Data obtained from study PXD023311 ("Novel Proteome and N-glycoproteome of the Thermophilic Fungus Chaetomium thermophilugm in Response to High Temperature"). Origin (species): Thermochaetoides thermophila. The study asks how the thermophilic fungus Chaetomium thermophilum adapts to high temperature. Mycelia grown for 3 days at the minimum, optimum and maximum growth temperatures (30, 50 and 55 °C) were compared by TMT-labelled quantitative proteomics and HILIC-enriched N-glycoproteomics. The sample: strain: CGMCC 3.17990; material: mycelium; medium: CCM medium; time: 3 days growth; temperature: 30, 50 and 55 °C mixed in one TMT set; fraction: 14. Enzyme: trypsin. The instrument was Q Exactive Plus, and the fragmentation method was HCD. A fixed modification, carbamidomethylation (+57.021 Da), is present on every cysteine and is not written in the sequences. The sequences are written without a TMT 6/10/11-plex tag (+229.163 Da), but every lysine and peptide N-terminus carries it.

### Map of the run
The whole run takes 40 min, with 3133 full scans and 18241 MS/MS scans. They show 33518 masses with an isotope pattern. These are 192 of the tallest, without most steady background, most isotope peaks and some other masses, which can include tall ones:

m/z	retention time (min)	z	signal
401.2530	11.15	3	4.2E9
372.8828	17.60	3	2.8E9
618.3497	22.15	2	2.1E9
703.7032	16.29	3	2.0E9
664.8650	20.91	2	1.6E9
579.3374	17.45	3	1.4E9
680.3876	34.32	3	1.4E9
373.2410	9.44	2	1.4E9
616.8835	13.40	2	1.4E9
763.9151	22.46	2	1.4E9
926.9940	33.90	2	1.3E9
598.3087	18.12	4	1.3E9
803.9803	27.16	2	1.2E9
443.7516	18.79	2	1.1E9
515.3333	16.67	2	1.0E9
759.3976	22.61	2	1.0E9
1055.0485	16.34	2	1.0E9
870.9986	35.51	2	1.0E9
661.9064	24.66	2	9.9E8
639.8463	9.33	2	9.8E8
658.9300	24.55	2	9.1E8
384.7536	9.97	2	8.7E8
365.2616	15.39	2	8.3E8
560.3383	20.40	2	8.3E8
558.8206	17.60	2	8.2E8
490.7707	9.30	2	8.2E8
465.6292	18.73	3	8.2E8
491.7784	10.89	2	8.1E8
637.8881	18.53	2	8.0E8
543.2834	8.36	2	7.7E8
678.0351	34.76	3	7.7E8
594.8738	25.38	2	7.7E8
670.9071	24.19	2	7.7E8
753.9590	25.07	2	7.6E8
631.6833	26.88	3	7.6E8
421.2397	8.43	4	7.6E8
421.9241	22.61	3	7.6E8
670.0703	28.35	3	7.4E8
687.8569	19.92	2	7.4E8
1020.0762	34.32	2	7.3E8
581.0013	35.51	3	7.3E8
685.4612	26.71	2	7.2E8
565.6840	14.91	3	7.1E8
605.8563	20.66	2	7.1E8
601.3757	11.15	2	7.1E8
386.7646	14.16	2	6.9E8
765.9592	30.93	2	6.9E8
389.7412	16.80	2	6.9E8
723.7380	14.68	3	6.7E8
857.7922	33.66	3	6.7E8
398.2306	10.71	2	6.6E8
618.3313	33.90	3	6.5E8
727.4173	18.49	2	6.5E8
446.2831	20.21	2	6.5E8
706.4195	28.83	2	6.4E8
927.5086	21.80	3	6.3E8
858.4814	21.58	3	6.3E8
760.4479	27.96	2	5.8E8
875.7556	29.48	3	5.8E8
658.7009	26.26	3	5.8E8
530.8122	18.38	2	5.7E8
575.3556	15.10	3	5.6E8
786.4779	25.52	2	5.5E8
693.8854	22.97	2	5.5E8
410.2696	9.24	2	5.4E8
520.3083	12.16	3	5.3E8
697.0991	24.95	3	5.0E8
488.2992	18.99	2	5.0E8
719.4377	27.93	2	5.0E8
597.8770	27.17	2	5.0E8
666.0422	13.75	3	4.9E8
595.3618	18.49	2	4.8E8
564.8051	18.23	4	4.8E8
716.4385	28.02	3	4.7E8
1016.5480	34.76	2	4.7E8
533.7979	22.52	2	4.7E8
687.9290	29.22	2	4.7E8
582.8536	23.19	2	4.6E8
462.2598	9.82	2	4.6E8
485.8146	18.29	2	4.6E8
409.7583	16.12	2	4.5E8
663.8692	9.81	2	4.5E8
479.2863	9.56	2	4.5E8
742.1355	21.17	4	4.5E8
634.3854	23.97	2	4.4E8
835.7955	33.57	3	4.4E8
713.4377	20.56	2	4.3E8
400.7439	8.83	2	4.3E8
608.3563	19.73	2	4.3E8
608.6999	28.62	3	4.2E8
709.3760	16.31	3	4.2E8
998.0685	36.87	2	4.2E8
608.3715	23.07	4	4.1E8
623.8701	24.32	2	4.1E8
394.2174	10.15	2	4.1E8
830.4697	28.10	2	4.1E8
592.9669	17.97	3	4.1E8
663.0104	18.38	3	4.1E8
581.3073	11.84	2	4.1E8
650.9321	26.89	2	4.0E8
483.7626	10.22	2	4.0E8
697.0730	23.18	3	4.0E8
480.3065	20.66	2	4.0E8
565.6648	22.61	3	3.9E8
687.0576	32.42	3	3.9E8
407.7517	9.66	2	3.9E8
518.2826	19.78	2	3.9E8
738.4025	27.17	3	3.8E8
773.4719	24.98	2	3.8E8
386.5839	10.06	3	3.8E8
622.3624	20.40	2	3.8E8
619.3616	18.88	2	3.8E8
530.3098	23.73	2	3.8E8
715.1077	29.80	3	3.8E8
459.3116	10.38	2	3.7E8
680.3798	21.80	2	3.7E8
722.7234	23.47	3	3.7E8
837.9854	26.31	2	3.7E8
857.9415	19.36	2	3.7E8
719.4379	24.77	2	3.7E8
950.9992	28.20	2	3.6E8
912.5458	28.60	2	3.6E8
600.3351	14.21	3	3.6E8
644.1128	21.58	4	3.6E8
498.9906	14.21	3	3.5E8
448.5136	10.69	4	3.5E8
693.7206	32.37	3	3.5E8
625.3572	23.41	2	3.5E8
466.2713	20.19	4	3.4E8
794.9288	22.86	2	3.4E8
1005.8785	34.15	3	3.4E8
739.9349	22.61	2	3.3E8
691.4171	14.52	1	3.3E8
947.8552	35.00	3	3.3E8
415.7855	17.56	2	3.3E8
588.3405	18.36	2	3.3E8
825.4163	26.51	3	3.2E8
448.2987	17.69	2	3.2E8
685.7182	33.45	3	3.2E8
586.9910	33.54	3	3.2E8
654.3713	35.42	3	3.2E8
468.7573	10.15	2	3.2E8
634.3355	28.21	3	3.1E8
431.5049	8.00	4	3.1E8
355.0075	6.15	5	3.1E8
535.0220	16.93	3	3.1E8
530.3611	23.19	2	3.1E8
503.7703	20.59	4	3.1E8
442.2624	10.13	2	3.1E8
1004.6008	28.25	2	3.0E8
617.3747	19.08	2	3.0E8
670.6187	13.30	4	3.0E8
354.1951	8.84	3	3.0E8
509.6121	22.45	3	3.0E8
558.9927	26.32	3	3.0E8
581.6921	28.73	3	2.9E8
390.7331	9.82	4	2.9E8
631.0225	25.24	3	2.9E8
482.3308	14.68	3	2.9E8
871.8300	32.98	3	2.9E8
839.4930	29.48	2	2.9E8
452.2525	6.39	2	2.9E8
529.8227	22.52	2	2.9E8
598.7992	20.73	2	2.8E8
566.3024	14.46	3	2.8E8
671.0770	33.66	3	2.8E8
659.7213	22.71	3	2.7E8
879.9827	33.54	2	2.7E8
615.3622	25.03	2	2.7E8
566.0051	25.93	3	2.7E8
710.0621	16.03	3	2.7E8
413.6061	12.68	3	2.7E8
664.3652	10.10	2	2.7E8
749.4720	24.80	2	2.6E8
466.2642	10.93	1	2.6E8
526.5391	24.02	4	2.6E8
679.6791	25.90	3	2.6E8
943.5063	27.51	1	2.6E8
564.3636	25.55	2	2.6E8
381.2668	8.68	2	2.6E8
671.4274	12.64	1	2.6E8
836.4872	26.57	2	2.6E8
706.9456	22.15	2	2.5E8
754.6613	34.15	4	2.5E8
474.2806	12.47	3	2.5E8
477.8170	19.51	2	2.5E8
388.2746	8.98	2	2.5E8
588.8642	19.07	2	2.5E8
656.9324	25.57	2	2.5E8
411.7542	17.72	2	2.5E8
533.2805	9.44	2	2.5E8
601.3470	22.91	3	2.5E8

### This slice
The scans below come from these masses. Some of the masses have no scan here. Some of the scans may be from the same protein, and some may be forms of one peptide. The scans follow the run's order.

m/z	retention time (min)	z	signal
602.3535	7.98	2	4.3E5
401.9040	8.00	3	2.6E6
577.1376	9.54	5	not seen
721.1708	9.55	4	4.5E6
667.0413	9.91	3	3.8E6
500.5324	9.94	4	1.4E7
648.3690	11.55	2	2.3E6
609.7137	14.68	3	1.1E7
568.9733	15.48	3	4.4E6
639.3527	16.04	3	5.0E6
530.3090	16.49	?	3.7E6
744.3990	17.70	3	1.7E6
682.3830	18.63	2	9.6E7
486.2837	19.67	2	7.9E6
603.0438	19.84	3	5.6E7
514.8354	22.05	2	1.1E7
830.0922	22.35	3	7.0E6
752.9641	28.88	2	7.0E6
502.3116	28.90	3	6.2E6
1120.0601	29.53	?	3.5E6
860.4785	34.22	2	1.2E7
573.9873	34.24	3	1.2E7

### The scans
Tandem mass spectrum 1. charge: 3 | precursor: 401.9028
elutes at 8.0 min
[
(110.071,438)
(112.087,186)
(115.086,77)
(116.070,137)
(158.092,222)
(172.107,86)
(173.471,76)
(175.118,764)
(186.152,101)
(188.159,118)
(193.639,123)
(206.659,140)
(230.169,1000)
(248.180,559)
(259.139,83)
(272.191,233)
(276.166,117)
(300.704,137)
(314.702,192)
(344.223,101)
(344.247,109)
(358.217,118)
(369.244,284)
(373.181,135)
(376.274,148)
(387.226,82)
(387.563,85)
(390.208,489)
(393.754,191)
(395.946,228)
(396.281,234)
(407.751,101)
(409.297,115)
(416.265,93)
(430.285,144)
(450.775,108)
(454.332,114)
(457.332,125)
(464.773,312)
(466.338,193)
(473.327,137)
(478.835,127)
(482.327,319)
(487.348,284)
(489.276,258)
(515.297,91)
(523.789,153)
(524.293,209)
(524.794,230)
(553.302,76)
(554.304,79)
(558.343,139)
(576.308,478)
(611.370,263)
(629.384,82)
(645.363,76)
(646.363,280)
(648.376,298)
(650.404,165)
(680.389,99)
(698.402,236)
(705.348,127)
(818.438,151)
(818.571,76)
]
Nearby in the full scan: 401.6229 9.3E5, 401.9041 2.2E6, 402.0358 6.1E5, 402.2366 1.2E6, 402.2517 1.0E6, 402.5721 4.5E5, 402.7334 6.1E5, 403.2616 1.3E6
Best candidate: RLESVNTR
Confidence: 99%
Close rivals: none in contention
Protein: Fatty acid synthase subunit alpha (CTHT_0037740, G0S866, Chaetomium thermophilum)
Peak labels: 230.169 cleaved tag | 175.118 y1 | 390.208 y3 | 576.308 y5 | 482.327 b2-NH3 | 464.773 b6 2+ | 611.370 b3-NH3 | 489.276 y4 | 698.402 b4-NH3 | 158.092 y1-NH3 | 314.702 b3 2+ | 112.087 Imm-R-NH3 | 818.438 y7 | 373.181 y3-NH3 | 705.348 y6 | 193.639 b1 2+ | 358.217 b4 2+ | 276.166 y2 | 407.751 b5 2+ | 515.297 b7 2+ | 259.139 y2-NH3

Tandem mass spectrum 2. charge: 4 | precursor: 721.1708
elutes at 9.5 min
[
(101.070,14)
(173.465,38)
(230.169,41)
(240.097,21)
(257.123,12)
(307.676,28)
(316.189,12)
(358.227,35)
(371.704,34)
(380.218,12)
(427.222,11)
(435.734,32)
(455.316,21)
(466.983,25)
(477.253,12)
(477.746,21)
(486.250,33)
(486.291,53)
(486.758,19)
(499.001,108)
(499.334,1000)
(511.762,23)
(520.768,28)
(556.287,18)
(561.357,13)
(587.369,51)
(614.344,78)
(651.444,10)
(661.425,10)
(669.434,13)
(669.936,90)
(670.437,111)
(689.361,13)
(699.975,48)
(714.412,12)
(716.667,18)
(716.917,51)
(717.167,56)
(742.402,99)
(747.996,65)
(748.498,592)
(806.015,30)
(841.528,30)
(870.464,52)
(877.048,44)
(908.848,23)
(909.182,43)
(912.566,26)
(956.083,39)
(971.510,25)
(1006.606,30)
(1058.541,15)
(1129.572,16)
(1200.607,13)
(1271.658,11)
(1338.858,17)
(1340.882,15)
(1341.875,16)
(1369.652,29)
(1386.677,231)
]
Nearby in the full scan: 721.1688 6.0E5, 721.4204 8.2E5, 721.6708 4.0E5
Best candidate: QQQQQTSAAADPPKKPNK
Confidence: 99%
Close rivals: none in contention
Protein: Uncharacterized protein (CTHT_0000880, G0RYX1, Chaetomium thermophilum)
Peak labels: 499.334 y7 3+ | 748.498 y7 2+ | 1386.677 b11 | 742.402 b4 | 614.344 b3 | 717.167 prec-NH3 4+ iso1 | 870.464 b5 | 716.917 prec-NH3 4+ | 587.369 y3 | 699.975 y6 2+ | 877.048 y10 2+ | 230.169 cleaved tag | 956.083 y12 2+ | 358.227 b1 | 806.015 y8 2+ | 1006.606 y13 2+ | 841.528 y9 2+ | 1369.652 b11-NH3 | 912.566 y11 2+ | 971.510 b6 | 466.983 y6 3+ | 455.316 int(PK) | 716.667 prec-H2O 4+ | 1129.572 b8 | 1058.541 b7 | 101.070 Imm-Q | 1200.607 b9 | 561.357 y9 3+ | 257.123 int(QQ) | 714.412 a4 | 1271.658 b10 | 651.444 y5 2+

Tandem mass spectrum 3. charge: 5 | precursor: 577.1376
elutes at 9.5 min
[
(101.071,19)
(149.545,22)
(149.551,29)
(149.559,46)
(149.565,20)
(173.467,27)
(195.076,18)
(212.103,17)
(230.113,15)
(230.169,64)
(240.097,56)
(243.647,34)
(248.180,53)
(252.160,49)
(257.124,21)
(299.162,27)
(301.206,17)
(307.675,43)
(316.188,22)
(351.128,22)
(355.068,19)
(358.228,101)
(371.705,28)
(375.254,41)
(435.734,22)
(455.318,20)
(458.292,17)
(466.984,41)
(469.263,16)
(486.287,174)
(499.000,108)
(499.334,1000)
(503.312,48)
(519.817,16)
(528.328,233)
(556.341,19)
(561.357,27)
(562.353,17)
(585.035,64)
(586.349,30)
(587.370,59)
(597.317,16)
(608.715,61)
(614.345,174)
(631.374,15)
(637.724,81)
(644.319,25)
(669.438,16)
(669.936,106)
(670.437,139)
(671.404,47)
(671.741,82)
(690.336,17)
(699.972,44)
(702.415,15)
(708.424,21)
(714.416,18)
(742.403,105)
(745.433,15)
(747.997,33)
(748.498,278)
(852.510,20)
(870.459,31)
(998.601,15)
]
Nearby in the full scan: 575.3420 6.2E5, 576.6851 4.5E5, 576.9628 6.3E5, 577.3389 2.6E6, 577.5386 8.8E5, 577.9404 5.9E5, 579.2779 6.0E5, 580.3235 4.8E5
The same neutral mass as scan 2, at another charge and at about the same time. The peaks in common include scan 2's b4, b5, y3, y6 2+, y6 3+, y7 2+, y7 3+ and y9 3+.
Best candidate: QQQQQTSAAADPPKKPNK
Confidence: 99%
Close rivals: none in contention
Protein: Uncharacterized protein (CTHT_0000880, G0RYX1, Chaetomium thermophilum)
Peak labels: 499.334 y7 3+ | 748.498 y7 2+ | 486.287 b2 | 614.345 b3 | 742.403 b4 | 358.228 b1 | 671.741 y13 3+ iso1 | 637.724 y12 3+ | 230.169 cleaved tag | 585.035 y10 3+ | 608.715 y11 3+ | 587.370 y3 | 671.404 y13 3+ | 699.972 y6 2+ | 466.984 y6 3+ | 870.459 b5 | 586.349 a3 | 561.357 y9 3+ | 257.124 int(QQ) | 455.318 int(PK) | 101.071 Imm-Q | 212.103 int(PN) | 458.292 a2 | 597.317 b3-NH3 | 469.263 b2-NH3 | 230.113 int(QT)

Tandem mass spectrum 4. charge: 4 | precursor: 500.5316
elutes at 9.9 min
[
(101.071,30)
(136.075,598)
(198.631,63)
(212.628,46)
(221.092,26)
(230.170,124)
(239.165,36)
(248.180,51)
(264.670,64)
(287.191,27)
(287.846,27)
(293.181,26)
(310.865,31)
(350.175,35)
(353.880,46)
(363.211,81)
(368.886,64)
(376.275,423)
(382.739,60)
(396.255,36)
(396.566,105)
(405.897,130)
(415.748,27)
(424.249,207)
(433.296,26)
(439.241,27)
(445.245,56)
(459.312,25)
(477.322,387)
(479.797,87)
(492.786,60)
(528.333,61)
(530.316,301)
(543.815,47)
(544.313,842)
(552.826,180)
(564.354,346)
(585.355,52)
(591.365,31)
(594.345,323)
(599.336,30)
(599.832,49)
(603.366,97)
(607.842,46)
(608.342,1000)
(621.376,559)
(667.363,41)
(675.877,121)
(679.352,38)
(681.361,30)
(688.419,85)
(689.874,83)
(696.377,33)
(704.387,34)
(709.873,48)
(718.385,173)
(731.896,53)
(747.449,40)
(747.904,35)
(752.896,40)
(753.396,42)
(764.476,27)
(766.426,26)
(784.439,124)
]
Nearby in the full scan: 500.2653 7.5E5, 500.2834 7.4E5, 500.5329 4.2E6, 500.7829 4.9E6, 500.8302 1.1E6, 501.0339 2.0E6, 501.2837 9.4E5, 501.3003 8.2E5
Best candidate: GHLARPPEQYGSTK
Confidence: 99%
Close rivals: none in contention
Protein: Putative aryl-alcohol protein (CTHT_0046570, G0S9N9, Chaetomium thermophilum)
Peak labels: 608.342 b9 2+ | 544.313 b8 2+ | 136.075 Imm-Y | 621.376 y4 | 376.275 y1 | 477.322 y2 | 564.354 y3 | 424.249 b2 | 718.385 b11 2+ | 405.897 b9 3+ | 784.439 y5 | 230.170 cleaved tag | 603.366 y4-H2O | 479.797 b7 2+ | 689.874 b10 2+ | 363.211 b8 3+ | 382.739 b5 2+ | 731.896 y11 2+ | 599.832 b9-NH3 2+ | 709.873 b11-NH3 2+ | 212.628 b2 2+ | 753.396 b12-H2O 2+ iso1 | 752.896 b12-H2O 2+ | 747.449 b5-NH3 | 239.165 y2 2+ | 396.255 a2 | 696.377 y10 2+ | 101.071 Imm-Q | 599.336 b9-H2O 2+ | 681.361 b10-NH3 2+ | 764.476 b5 | 287.191 b1 | 287.846 b6 3+ | 221.092 int(YG) | 766.426 y5-H2O | 459.312 y2-H2O

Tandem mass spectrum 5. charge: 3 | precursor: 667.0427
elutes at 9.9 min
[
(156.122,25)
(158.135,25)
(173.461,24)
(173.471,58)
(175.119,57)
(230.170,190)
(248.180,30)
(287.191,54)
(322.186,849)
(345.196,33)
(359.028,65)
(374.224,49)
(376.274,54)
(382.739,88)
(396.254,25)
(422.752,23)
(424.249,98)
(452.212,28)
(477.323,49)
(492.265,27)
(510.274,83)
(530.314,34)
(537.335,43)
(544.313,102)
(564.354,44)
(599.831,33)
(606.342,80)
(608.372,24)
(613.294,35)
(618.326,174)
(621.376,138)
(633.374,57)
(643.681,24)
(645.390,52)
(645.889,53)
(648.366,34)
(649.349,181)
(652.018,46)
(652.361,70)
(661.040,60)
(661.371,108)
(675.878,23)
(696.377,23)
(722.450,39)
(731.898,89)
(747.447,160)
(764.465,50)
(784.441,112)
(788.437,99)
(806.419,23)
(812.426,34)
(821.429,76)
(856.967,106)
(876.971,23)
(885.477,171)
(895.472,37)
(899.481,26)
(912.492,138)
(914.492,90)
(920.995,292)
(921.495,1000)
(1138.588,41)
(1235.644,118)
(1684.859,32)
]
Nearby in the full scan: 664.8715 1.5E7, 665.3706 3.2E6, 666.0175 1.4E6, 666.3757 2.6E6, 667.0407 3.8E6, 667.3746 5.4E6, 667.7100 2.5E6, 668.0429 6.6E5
Same neutral mass as scan 4, at another charge and at about the same time. Shared peaks include that scan's b8 2+, y1, y2, y3, y4, y5, y10 2+ and y11 2+.
Best candidate: GHLARPPEQYGSTK
Confidence: 99%
Close rivals: none in contention
Protein: Putative aryl-alcohol protein (CTHT_0046570, G0S9N9, Chaetomium thermophilum)
Peak labels: 322.186 int(HLA) | 230.170 cleaved tag | 618.326 y9 2+ | 747.447 b5-NH3 | 912.492 y6 | 621.376 y4 | 1235.644 y9 | 784.441 y5 | 661.371 prec-NH3 3+ | 856.967 y13 2+ | 544.313 b8 2+ | 788.437 y12 2+ | 424.249 b2 | 731.898 y11 2+ | 382.739 b5 2+ | 661.040 prec-H2O 3+ | 287.191 b1 | 376.274 y1 | 764.465 b5 | 477.323 y2 | 374.224 b5-NH3 2+ | 564.354 y3 | 537.335 b3 | 1138.588 y8 | 895.472 y6-NH3 | 812.426 b13 2+ | 599.831 b9-NH3 2+ | 452.212 int(PPEQ) | 396.254 a2 | 608.372 b4 | 422.752 b6-NH3 2+ | 696.377 y10 2+

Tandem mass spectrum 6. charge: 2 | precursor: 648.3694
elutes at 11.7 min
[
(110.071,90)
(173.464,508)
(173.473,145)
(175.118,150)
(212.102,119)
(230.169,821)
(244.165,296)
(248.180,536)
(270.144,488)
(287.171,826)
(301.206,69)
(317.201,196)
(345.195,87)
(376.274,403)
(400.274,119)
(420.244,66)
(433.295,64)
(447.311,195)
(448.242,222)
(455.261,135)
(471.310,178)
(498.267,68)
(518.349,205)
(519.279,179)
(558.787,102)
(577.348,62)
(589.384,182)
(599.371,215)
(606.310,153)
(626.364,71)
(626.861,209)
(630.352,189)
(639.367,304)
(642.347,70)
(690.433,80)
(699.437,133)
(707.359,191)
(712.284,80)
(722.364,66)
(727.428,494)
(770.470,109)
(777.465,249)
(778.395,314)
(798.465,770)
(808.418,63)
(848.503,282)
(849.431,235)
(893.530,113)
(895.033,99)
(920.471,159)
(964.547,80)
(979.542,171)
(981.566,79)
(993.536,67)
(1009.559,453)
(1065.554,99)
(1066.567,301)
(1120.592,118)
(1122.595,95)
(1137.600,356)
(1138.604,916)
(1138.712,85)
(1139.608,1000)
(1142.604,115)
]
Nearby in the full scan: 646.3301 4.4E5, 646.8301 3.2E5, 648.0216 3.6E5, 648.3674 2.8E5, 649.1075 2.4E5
Best candidate: SMASTAAAK
Confidence: 99%
Close rivals: none in contention
Protein: Uncharacterized protein (CTHT_0000880, G0RYX1, Chaetomium thermophilum)
Peak labels: 230.169 cleaved tag | 376.274 y1 | 778.395 b6 | 639.367 prec-H2O 2+ | 848.503 y7 | 777.465 y6 | 849.431 b7 | 448.242 b2 | 518.349 y3 | 317.201 b1 | 447.311 y2 | 707.359 b5 | 589.384 y4 | 519.279 b3 | 979.542 y8 | 920.471 b8 | 606.310 b4 | 690.433 y5 | 420.244 a2

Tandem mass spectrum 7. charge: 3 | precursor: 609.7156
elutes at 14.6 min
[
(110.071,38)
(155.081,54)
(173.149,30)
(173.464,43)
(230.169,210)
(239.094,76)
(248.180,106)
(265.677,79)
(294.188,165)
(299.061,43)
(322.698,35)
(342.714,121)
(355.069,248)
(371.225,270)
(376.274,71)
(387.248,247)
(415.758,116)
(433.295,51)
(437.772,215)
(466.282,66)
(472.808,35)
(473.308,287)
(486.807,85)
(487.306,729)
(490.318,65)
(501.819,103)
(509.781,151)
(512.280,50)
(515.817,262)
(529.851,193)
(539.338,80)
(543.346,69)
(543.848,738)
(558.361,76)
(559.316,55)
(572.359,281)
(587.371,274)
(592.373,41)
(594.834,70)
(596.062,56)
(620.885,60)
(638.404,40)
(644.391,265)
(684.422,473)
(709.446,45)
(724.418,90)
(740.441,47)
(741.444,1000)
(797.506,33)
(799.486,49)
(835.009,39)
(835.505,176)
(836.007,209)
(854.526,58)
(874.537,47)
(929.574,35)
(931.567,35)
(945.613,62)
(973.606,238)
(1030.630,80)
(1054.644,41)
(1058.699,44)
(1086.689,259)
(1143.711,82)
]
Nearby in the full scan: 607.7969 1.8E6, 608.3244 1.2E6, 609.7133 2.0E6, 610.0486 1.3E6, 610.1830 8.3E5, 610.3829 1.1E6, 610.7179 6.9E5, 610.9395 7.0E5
Best candidate: no peptide assigned

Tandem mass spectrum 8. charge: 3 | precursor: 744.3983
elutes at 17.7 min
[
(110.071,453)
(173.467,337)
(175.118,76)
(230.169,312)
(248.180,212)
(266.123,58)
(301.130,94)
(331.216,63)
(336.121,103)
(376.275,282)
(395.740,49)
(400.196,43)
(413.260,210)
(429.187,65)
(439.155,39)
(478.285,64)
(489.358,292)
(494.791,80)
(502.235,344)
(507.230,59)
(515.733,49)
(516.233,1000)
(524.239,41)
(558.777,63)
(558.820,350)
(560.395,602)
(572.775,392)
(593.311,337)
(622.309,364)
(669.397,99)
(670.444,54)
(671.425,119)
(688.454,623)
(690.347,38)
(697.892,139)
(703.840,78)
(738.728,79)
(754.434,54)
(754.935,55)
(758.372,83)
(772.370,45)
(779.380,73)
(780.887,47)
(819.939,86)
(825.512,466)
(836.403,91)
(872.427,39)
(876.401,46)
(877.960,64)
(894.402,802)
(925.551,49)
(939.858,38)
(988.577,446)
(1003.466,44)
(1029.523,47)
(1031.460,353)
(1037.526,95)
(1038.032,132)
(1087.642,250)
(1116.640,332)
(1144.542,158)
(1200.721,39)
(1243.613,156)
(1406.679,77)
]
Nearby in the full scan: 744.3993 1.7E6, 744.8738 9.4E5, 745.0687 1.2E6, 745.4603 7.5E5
Best candidate: TFN(deam)GEDHIVYHQALK
Confidence: 99%
Close rivals: none in contention
Protein: Uncharacterized protein (CTHT_0000880, G0RYX1, Chaetomium thermophilum)
Peak labels: 516.233 b7 2+ | 894.402 b6 | 688.454 y4 | 560.395 y3 | 825.512 y5 | 110.071 Imm-H | 988.577 y6 | 572.775 b8 2+ | 622.309 b9 2+ | 1031.460 b7 | 593.311 b3 | 230.169 cleaved tag | 489.358 y2 | 376.275 y1 | 1087.642 y7 | 413.260 y5 2+ | 1144.542 b8 | 1243.613 b9 | 671.425 y4-NH3 | 669.397 y9 2+ | 301.130 int(YH) | 836.403 b12 2+ | 819.939 y12 2+ | 494.791 y6 2+ | 738.728 prec-NH3 3+ | 703.840 b10 2+ | 1406.679 b10 | 779.380 b5 | 429.187 int(YHQ) | 478.285 b2 | 331.216 b1 | 507.230 b7-H2O 2+ | 266.123 int(HQ) | 670.444 y4-H2O | 772.370 b11 2+ | 1003.466 a7 | 400.196 int(VYH) | 439.155 int(GEDH) | 1200.721 y8

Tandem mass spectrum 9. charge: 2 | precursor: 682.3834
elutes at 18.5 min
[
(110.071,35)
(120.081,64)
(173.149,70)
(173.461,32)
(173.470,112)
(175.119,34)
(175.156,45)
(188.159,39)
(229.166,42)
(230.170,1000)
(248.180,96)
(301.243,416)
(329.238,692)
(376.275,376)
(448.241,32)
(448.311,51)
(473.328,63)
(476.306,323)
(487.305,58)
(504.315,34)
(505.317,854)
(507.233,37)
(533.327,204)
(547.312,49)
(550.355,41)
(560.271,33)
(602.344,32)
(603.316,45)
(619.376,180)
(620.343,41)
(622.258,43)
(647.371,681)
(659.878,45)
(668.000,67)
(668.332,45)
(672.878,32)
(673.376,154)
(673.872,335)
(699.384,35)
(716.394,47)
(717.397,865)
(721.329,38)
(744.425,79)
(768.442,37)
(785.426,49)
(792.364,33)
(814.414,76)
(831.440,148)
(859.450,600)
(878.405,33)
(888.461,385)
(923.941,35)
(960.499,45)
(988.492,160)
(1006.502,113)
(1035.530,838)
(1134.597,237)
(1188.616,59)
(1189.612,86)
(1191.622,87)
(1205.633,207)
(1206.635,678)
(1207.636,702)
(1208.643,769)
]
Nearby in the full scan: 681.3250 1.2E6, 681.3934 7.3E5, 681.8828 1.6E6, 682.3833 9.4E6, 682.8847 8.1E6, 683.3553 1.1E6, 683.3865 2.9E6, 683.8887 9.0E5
Best candidate: VFGNPDEK
Confidence: 99%
Close rivals: none in contention
Protein: Serine-type endopeptidase-like protein (CTHT_0039850, G0S8P3, Chaetomium thermophilum)
Peak labels: 230.170 cleaved tag | 717.397 y4 | 505.317 y2 | 1035.530 y7 | 329.238 b1 | 647.371 b4 | 859.450 b6 | 301.243 a1 | 888.461 y6 | 376.275 y1 | 673.872 prec-NH3 2+ | 476.306 b2 | 533.327 b3 | 619.376 a4 | 988.492 b7 | 673.376 prec-H2O 2+ | 831.440 y5 | 744.425 b5 | 814.414 y5-NH3 | 120.081 Imm-F | 487.305 y2-H2O | 448.311 a2 | 603.316 y3-NH3 | 960.499 a7 | 620.343 y3 | 699.384 y4-H2O

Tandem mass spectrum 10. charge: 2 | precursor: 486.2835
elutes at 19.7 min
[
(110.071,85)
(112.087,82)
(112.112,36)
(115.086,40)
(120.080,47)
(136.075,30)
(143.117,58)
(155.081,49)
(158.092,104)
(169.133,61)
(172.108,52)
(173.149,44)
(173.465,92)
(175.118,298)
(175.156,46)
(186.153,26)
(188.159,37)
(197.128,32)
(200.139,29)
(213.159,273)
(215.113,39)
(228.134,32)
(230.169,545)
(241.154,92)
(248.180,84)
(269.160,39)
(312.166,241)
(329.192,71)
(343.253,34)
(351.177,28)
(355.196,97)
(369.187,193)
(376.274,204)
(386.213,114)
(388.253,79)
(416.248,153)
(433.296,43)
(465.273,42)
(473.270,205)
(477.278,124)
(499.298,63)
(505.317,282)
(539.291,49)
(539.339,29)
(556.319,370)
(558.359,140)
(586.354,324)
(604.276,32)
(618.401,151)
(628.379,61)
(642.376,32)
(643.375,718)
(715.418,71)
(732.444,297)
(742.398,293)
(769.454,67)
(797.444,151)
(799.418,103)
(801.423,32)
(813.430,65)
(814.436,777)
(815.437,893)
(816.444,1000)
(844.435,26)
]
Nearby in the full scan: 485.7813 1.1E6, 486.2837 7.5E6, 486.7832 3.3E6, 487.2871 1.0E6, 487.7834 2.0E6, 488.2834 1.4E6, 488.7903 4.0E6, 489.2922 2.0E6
Best candidate: WGLGPGR
Confidence: 99%
Close rivals: none in contention
Protein: Fatty acid synthase subunit alpha (CTHT_0037740, G0S866, Chaetomium thermophilum)
Peak labels: 643.375 b4 | 230.169 cleaved tag | 556.319 y6 | 586.354 b3 | 175.118 y1 | 312.166 y3-NH3 | 473.270 b2 | 369.187 y4-NH3 | 416.248 b1 | 797.444 b6 | 558.359 a3 | 477.278 prec-H2O 2+ | 386.213 y4 | 158.092 y1-NH3 | 112.087 Imm-R-NH3 | 388.253 a1 | 329.192 y3 | 769.454 a6 | 499.298 y5 | 539.291 y6-NH3 | 215.113 y2-NH3 | 228.134 int(GLG)

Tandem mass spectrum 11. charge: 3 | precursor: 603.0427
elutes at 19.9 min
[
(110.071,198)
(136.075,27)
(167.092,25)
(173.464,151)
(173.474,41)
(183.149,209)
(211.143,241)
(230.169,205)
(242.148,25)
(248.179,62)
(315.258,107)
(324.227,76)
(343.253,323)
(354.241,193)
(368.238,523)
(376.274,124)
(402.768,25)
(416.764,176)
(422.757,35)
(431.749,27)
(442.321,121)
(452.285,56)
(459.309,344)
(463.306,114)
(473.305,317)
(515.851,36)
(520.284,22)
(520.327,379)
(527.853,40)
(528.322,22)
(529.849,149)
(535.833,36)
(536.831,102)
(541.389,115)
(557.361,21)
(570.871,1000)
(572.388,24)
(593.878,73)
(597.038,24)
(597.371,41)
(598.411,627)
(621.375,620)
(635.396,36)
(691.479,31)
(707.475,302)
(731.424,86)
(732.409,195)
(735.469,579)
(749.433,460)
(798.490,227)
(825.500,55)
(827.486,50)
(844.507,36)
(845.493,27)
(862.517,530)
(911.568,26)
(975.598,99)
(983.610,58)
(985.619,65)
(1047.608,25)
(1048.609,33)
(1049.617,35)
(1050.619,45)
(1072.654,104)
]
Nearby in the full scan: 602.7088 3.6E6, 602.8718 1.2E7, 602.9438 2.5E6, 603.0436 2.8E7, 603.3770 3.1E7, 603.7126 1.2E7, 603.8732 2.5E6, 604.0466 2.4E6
Best candidate: IVVGHPLLQTGSK
Confidence: 99%
Close rivals: none in contention
Protein: Sorting nexin-3 (CTHT_0011560, G0S0X3, Chaetomium thermophilum)
Peak labels: 598.411 b4 | 621.375 y4 | 735.469 b5 | 862.517 y6 | 368.238 b5 2+ | 749.433 y5 | 520.327 y3 | 343.253 b1 | 473.305 b7 2+ | 707.475 a5 | 211.143 int(PL) | 183.149 int(PL-CO) | 230.169 cleaved tag | 110.071 Imm-H | 732.409 y5-NH3 | 416.764 b6 2+ | 529.849 b8 2+ | 376.274 y1 | 442.321 b2 | 541.389 b3 | 463.306 y2 | 315.258 a1 | 1072.654 y8 | 536.831 y8 2+ | 975.598 y7 | 731.424 y5-H2O | 324.227 int(PLL) | 593.878 b9 2+ | 452.285 int(PLLQ) | 597.371 prec-NH3 3+ | 844.507 y6-H2O | 635.396 b10-H2O 2+ | 422.757 y6-H2O 2+ | 845.493 y6-NH3 | 242.148 int(LQ) | 597.038 prec-H2O 3+ | 528.322 y8-NH3 2+

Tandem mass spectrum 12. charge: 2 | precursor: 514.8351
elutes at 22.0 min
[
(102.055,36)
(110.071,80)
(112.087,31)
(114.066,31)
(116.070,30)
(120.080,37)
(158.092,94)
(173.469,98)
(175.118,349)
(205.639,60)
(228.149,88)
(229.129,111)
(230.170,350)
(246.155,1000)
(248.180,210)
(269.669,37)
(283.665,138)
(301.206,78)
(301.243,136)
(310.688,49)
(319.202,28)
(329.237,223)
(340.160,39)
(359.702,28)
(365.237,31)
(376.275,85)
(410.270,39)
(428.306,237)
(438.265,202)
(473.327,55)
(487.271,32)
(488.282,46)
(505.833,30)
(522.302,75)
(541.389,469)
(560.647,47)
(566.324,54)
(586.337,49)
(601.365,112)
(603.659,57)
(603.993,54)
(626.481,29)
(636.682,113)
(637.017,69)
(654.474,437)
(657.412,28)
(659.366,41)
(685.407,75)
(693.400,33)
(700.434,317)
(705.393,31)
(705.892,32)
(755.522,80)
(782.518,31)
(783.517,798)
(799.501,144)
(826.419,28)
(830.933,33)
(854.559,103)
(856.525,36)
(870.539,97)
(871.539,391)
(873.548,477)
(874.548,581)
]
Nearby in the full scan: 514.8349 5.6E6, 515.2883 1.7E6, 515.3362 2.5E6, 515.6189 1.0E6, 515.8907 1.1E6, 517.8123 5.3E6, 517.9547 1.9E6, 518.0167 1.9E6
Best candidate: VVLLEAR
Confidence: 99%
Close rivals: none in contention
Protein: FAD dependent oxidoreductase domain-containing protein (CTHT_0051260, G0SDC2, Chaetomium thermophilum)
Peak labels: 246.155 y2 | 783.517 b5 | 541.389 b3 | 654.474 b4 | 230.170 cleaved tag | 175.118 y1 | 700.434 y6 | 428.306 b2 | 329.237 b1 | 301.243 a1 | 601.365 y5 | 229.129 y2-NH3 | 854.559 b6 | 158.092 y1-NH3 | 755.522 a5 | 488.282 y4 | 102.055 Imm-E | 112.087 Imm-R-NH3 | 505.833 prec-H2O 2+ | 626.481 a4

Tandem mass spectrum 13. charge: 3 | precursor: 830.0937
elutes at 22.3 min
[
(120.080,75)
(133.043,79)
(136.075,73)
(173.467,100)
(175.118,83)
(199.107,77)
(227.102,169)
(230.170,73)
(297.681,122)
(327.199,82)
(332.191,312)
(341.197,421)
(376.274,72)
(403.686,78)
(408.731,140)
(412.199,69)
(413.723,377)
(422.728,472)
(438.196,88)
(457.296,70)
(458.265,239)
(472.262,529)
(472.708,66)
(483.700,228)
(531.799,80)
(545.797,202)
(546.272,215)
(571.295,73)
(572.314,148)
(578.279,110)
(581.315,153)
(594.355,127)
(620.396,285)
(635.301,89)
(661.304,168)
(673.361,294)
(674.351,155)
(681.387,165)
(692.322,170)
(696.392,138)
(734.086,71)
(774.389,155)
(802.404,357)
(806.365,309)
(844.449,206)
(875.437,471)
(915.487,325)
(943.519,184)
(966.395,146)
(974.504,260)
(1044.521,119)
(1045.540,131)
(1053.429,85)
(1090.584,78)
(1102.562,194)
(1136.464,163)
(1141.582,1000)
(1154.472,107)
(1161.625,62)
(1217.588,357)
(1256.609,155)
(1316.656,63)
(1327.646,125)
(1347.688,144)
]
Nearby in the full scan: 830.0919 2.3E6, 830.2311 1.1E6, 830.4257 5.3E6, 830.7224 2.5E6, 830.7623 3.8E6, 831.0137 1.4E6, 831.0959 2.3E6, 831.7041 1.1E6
Best candidate: LNHSYVFAADPEIETGATAPR
Confidence: 99%
Close rivals: none in contention
Protein: FAD dependent oxidoreductase domain-containing protein (CTHT_0051260, G0SDC2, Chaetomium thermophilum)
Peak labels: 1141.582 y11 | 472.262 b6 2+ | 422.728 b5 2+ | 341.197 b4 2+ | 413.723 b5-H2O 2+ | 802.404 y8 | 915.487 y9 | 332.191 b4-H2O 2+ | 673.361 y7 | 844.449 b5 | 545.797 b7 2+ | 943.519 b6 | 227.102 int(PE) | 681.387 b4 | 1256.609 y12 | 674.351 b10 2+ | 581.315 b8 2+ | 572.314 y6 | 1347.688 b10 | 594.355 b3 | 1327.646 y13 | 297.681 b3 2+ | 1044.521 y10 | 175.118 y1 | 1090.584 b7 | 199.107 int(PE-CO) | 120.080 Imm-F | 230.170 cleaved tag | 571.295 y11 2+ | 136.075 Imm-Y | 457.296 b2 | 1161.625 b8

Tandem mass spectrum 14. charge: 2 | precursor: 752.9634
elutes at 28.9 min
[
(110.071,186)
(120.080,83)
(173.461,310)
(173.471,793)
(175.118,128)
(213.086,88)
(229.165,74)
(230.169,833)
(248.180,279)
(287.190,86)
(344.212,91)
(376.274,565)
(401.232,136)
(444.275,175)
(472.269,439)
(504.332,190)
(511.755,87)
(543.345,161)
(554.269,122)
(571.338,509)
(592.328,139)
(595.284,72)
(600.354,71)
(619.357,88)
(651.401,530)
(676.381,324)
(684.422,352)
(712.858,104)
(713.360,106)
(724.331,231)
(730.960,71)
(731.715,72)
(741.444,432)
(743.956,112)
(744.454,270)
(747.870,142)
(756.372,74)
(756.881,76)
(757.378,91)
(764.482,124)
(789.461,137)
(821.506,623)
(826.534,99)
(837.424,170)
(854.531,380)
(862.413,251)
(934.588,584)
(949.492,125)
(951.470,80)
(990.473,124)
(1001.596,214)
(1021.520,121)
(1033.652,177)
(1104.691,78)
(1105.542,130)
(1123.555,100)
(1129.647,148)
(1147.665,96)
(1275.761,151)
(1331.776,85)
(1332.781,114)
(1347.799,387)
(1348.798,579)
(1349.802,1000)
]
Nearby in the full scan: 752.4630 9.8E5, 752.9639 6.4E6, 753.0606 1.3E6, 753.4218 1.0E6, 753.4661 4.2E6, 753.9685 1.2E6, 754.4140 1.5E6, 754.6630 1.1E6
Best candidate: GNAVLGIFQK
Confidence: 99%
Close rivals: none in contention
Protein: Fatty acid synthase subunit alpha (CTHT_0037740, G0S866, Chaetomium thermophilum)
Peak labels: 230.169 cleaved tag | 821.506 y5 | 934.588 y6 | 376.274 y1 | 651.401 y3 | 571.338 b4 | 472.269 b3 | 741.444 b6 | 854.531 b7 | 684.422 b5 | 744.454 prec-NH3 2+ | 1001.596 b8 | 504.332 y2 | 1033.652 y7 | 444.275 a3 | 543.345 a4 | 1129.647 b9 | 401.232 b2 | 764.482 y4 | 743.956 prec-H2O 2+ | 826.534 a7 | 287.190 b1 | 120.080 Imm-F | 1104.691 y8

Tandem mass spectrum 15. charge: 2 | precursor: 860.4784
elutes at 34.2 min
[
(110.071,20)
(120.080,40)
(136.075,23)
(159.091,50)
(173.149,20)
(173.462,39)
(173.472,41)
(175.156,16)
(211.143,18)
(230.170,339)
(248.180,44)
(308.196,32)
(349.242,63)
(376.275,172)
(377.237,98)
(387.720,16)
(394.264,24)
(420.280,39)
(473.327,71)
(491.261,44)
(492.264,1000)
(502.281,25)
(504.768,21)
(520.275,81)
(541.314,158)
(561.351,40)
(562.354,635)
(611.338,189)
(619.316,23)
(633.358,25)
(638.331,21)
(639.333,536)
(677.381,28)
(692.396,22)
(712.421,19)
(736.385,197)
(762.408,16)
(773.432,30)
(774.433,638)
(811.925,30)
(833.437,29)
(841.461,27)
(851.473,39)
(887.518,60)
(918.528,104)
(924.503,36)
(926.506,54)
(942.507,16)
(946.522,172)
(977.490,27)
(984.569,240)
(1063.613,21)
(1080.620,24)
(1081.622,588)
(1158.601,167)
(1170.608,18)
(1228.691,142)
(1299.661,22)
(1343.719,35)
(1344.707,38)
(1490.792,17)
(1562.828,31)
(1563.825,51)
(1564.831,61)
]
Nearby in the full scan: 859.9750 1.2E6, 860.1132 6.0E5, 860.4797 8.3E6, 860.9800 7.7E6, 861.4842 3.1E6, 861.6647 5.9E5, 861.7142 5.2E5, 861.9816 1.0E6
Best candidate: FDFPPLPDWK
Confidence: 99%
Close rivals: none in contention
Protein: Fatty acid synthase subunit alpha (CTHT_0037740, G0S866, Chaetomium thermophilum)
Peak labels: 492.264 b2 | 774.433 y4 | 562.354 y2 | 1081.622 y7 | 639.333 b3 | 230.170 cleaved tag | 984.569 y6 | 736.385 b4 | 611.338 a3 | 946.522 b6 | 376.275 y1 | 1158.601 b8 | 541.314 y7 2+ | 1228.691 y8 | 918.528 a6 | 377.237 b1 | 520.275 int(PPLPD) | 349.242 a1 | 887.518 y5 | 159.091 Imm-W | 120.080 Imm-F | 851.473 prec-H2O 2+ | 1343.719 y9 | 308.196 int(PPL) | 833.437 b5 | 677.381 y3 | 1063.613 y7-H2O | 211.143 int(PL)

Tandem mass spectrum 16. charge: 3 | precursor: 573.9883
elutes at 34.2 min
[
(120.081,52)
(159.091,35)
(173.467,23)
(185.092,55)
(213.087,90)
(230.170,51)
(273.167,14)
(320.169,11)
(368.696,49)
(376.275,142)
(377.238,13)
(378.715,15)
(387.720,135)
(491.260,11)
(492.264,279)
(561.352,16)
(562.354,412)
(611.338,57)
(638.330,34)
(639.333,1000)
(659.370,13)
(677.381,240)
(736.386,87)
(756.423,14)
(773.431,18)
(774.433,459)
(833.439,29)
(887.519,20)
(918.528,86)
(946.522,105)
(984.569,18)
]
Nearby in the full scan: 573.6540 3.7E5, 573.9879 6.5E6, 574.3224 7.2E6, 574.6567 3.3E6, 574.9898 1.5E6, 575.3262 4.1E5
The same neutral mass as scan 15, in a different charge state and at about the same time. Shared peaks include that scan's b5, b6, y1, y2, y3, y4, y5 and y6.
Best candidate: FDFPPLPDWK
Confidence: 99%
Close rivals: none in contention
Protein: Fatty acid synthase subunit alpha (CTHT_0037740, G0S866, Chaetomium thermophilum)
Peak labels: 639.333 b3 | 774.433 y4 | 562.354 y2 | 492.264 b2 | 677.381 y3 | 376.275 y1 | 387.720 y4 2+ | 946.522 b6 | 213.087 int(PD) | 736.386 b4 | 918.528 a6 | 611.338 a3 | 185.092 int(PD-CO) | 120.081 Imm-F | 230.170 cleaved tag | 159.091 Imm-W | 833.439 b5 | 887.519 y5 | 984.569 y6 | 378.715 y4-H2O 2+ | 273.167 y2-NH3 2+ | 756.423 y4-H2O | 377.238 b1 | 659.370 y3-H2O

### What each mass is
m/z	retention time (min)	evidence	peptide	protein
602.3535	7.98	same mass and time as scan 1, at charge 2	RLESVNTR	Fatty acid synthase subunit alpha (G0S866)
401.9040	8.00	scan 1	RLESVNTR	Fatty acid synthase subunit alpha (G0S866)
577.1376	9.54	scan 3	QQQQQTSAAADPPKKPNK	Uncharacterized protein (G0RYX1)
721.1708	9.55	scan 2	QQQQQTSAAADPPKKPNK	Uncharacterized protein (G0RYX1)
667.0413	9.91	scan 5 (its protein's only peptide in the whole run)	GHLARPPEQYGSTK	Putative aryl-alcohol protein (G0S9N9) (rests on one peptide)
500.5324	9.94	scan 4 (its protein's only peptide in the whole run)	GHLARPPEQYGSTK	Putative aryl-alcohol protein (G0S9N9) (rests on one peptide)
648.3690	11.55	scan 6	SMASTAAAK	Uncharacterized protein (G0RYX1)
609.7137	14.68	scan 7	unknown	-
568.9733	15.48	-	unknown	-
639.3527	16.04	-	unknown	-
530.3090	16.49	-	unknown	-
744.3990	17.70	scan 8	TFN(deam)GEDHIVYHQALK	Uncharacterized protein (G0RYX1)
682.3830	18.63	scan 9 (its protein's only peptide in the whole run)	VFGNPDEK	Serine-type endopeptidase-like protein (G0S8P3) (rests on one peptide)
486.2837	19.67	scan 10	WGLGPGR	Fatty acid synthase subunit alpha (G0S866)
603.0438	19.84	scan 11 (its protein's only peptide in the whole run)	IVVGHPLLQTGSK	Sorting nexin-3 (G0S0X3) (rests on one peptide)
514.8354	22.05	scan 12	VVLLEAR	FAD dependent oxidoreductase domain-containing protein (G0SDC2)
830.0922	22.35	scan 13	LNHSYVFAADPEIETGATAPR	FAD dependent oxidoreductase domain-containing protein (G0SDC2)
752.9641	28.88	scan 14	GNAVLGIFQK	Fatty acid synthase subunit alpha (G0S866)
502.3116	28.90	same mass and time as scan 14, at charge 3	GNAVLGIFQK	Fatty acid synthase subunit alpha (G0S866)
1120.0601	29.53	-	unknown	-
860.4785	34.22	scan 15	FDFPPLPDWK	Fatty acid synthase subunit alpha (G0S866)
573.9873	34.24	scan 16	FDFPPLPDWK	Fatty acid synthase subunit alpha (G0S866)

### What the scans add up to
- Scans 1, 10, 14, 15 and 16: 4 peptides of Fatty acid synthase subunit alpha (CTHT_0037740, G0S866, Chaetomium thermophilum). These scans cover residues 254-260, 960-969, 1542-1551 and 1737-1744 of its 1865 residues.
- Scans 2, 3, 6 and 8: 3 peptides of Uncharacterized protein (CTHT_0000880, G0RYX1, Chaetomium thermophilum). These scans cover residues 414-422, 556-570 and 804-821 of its 887 residues.
- Scans 12 and 13: 2 peptides of FAD dependent oxidoreductase domain-containing protein (CTHT_0051260, G0SDC2, Chaetomium thermophilum). These scans cover residues 92-98 and 320-340 of its 531 residues.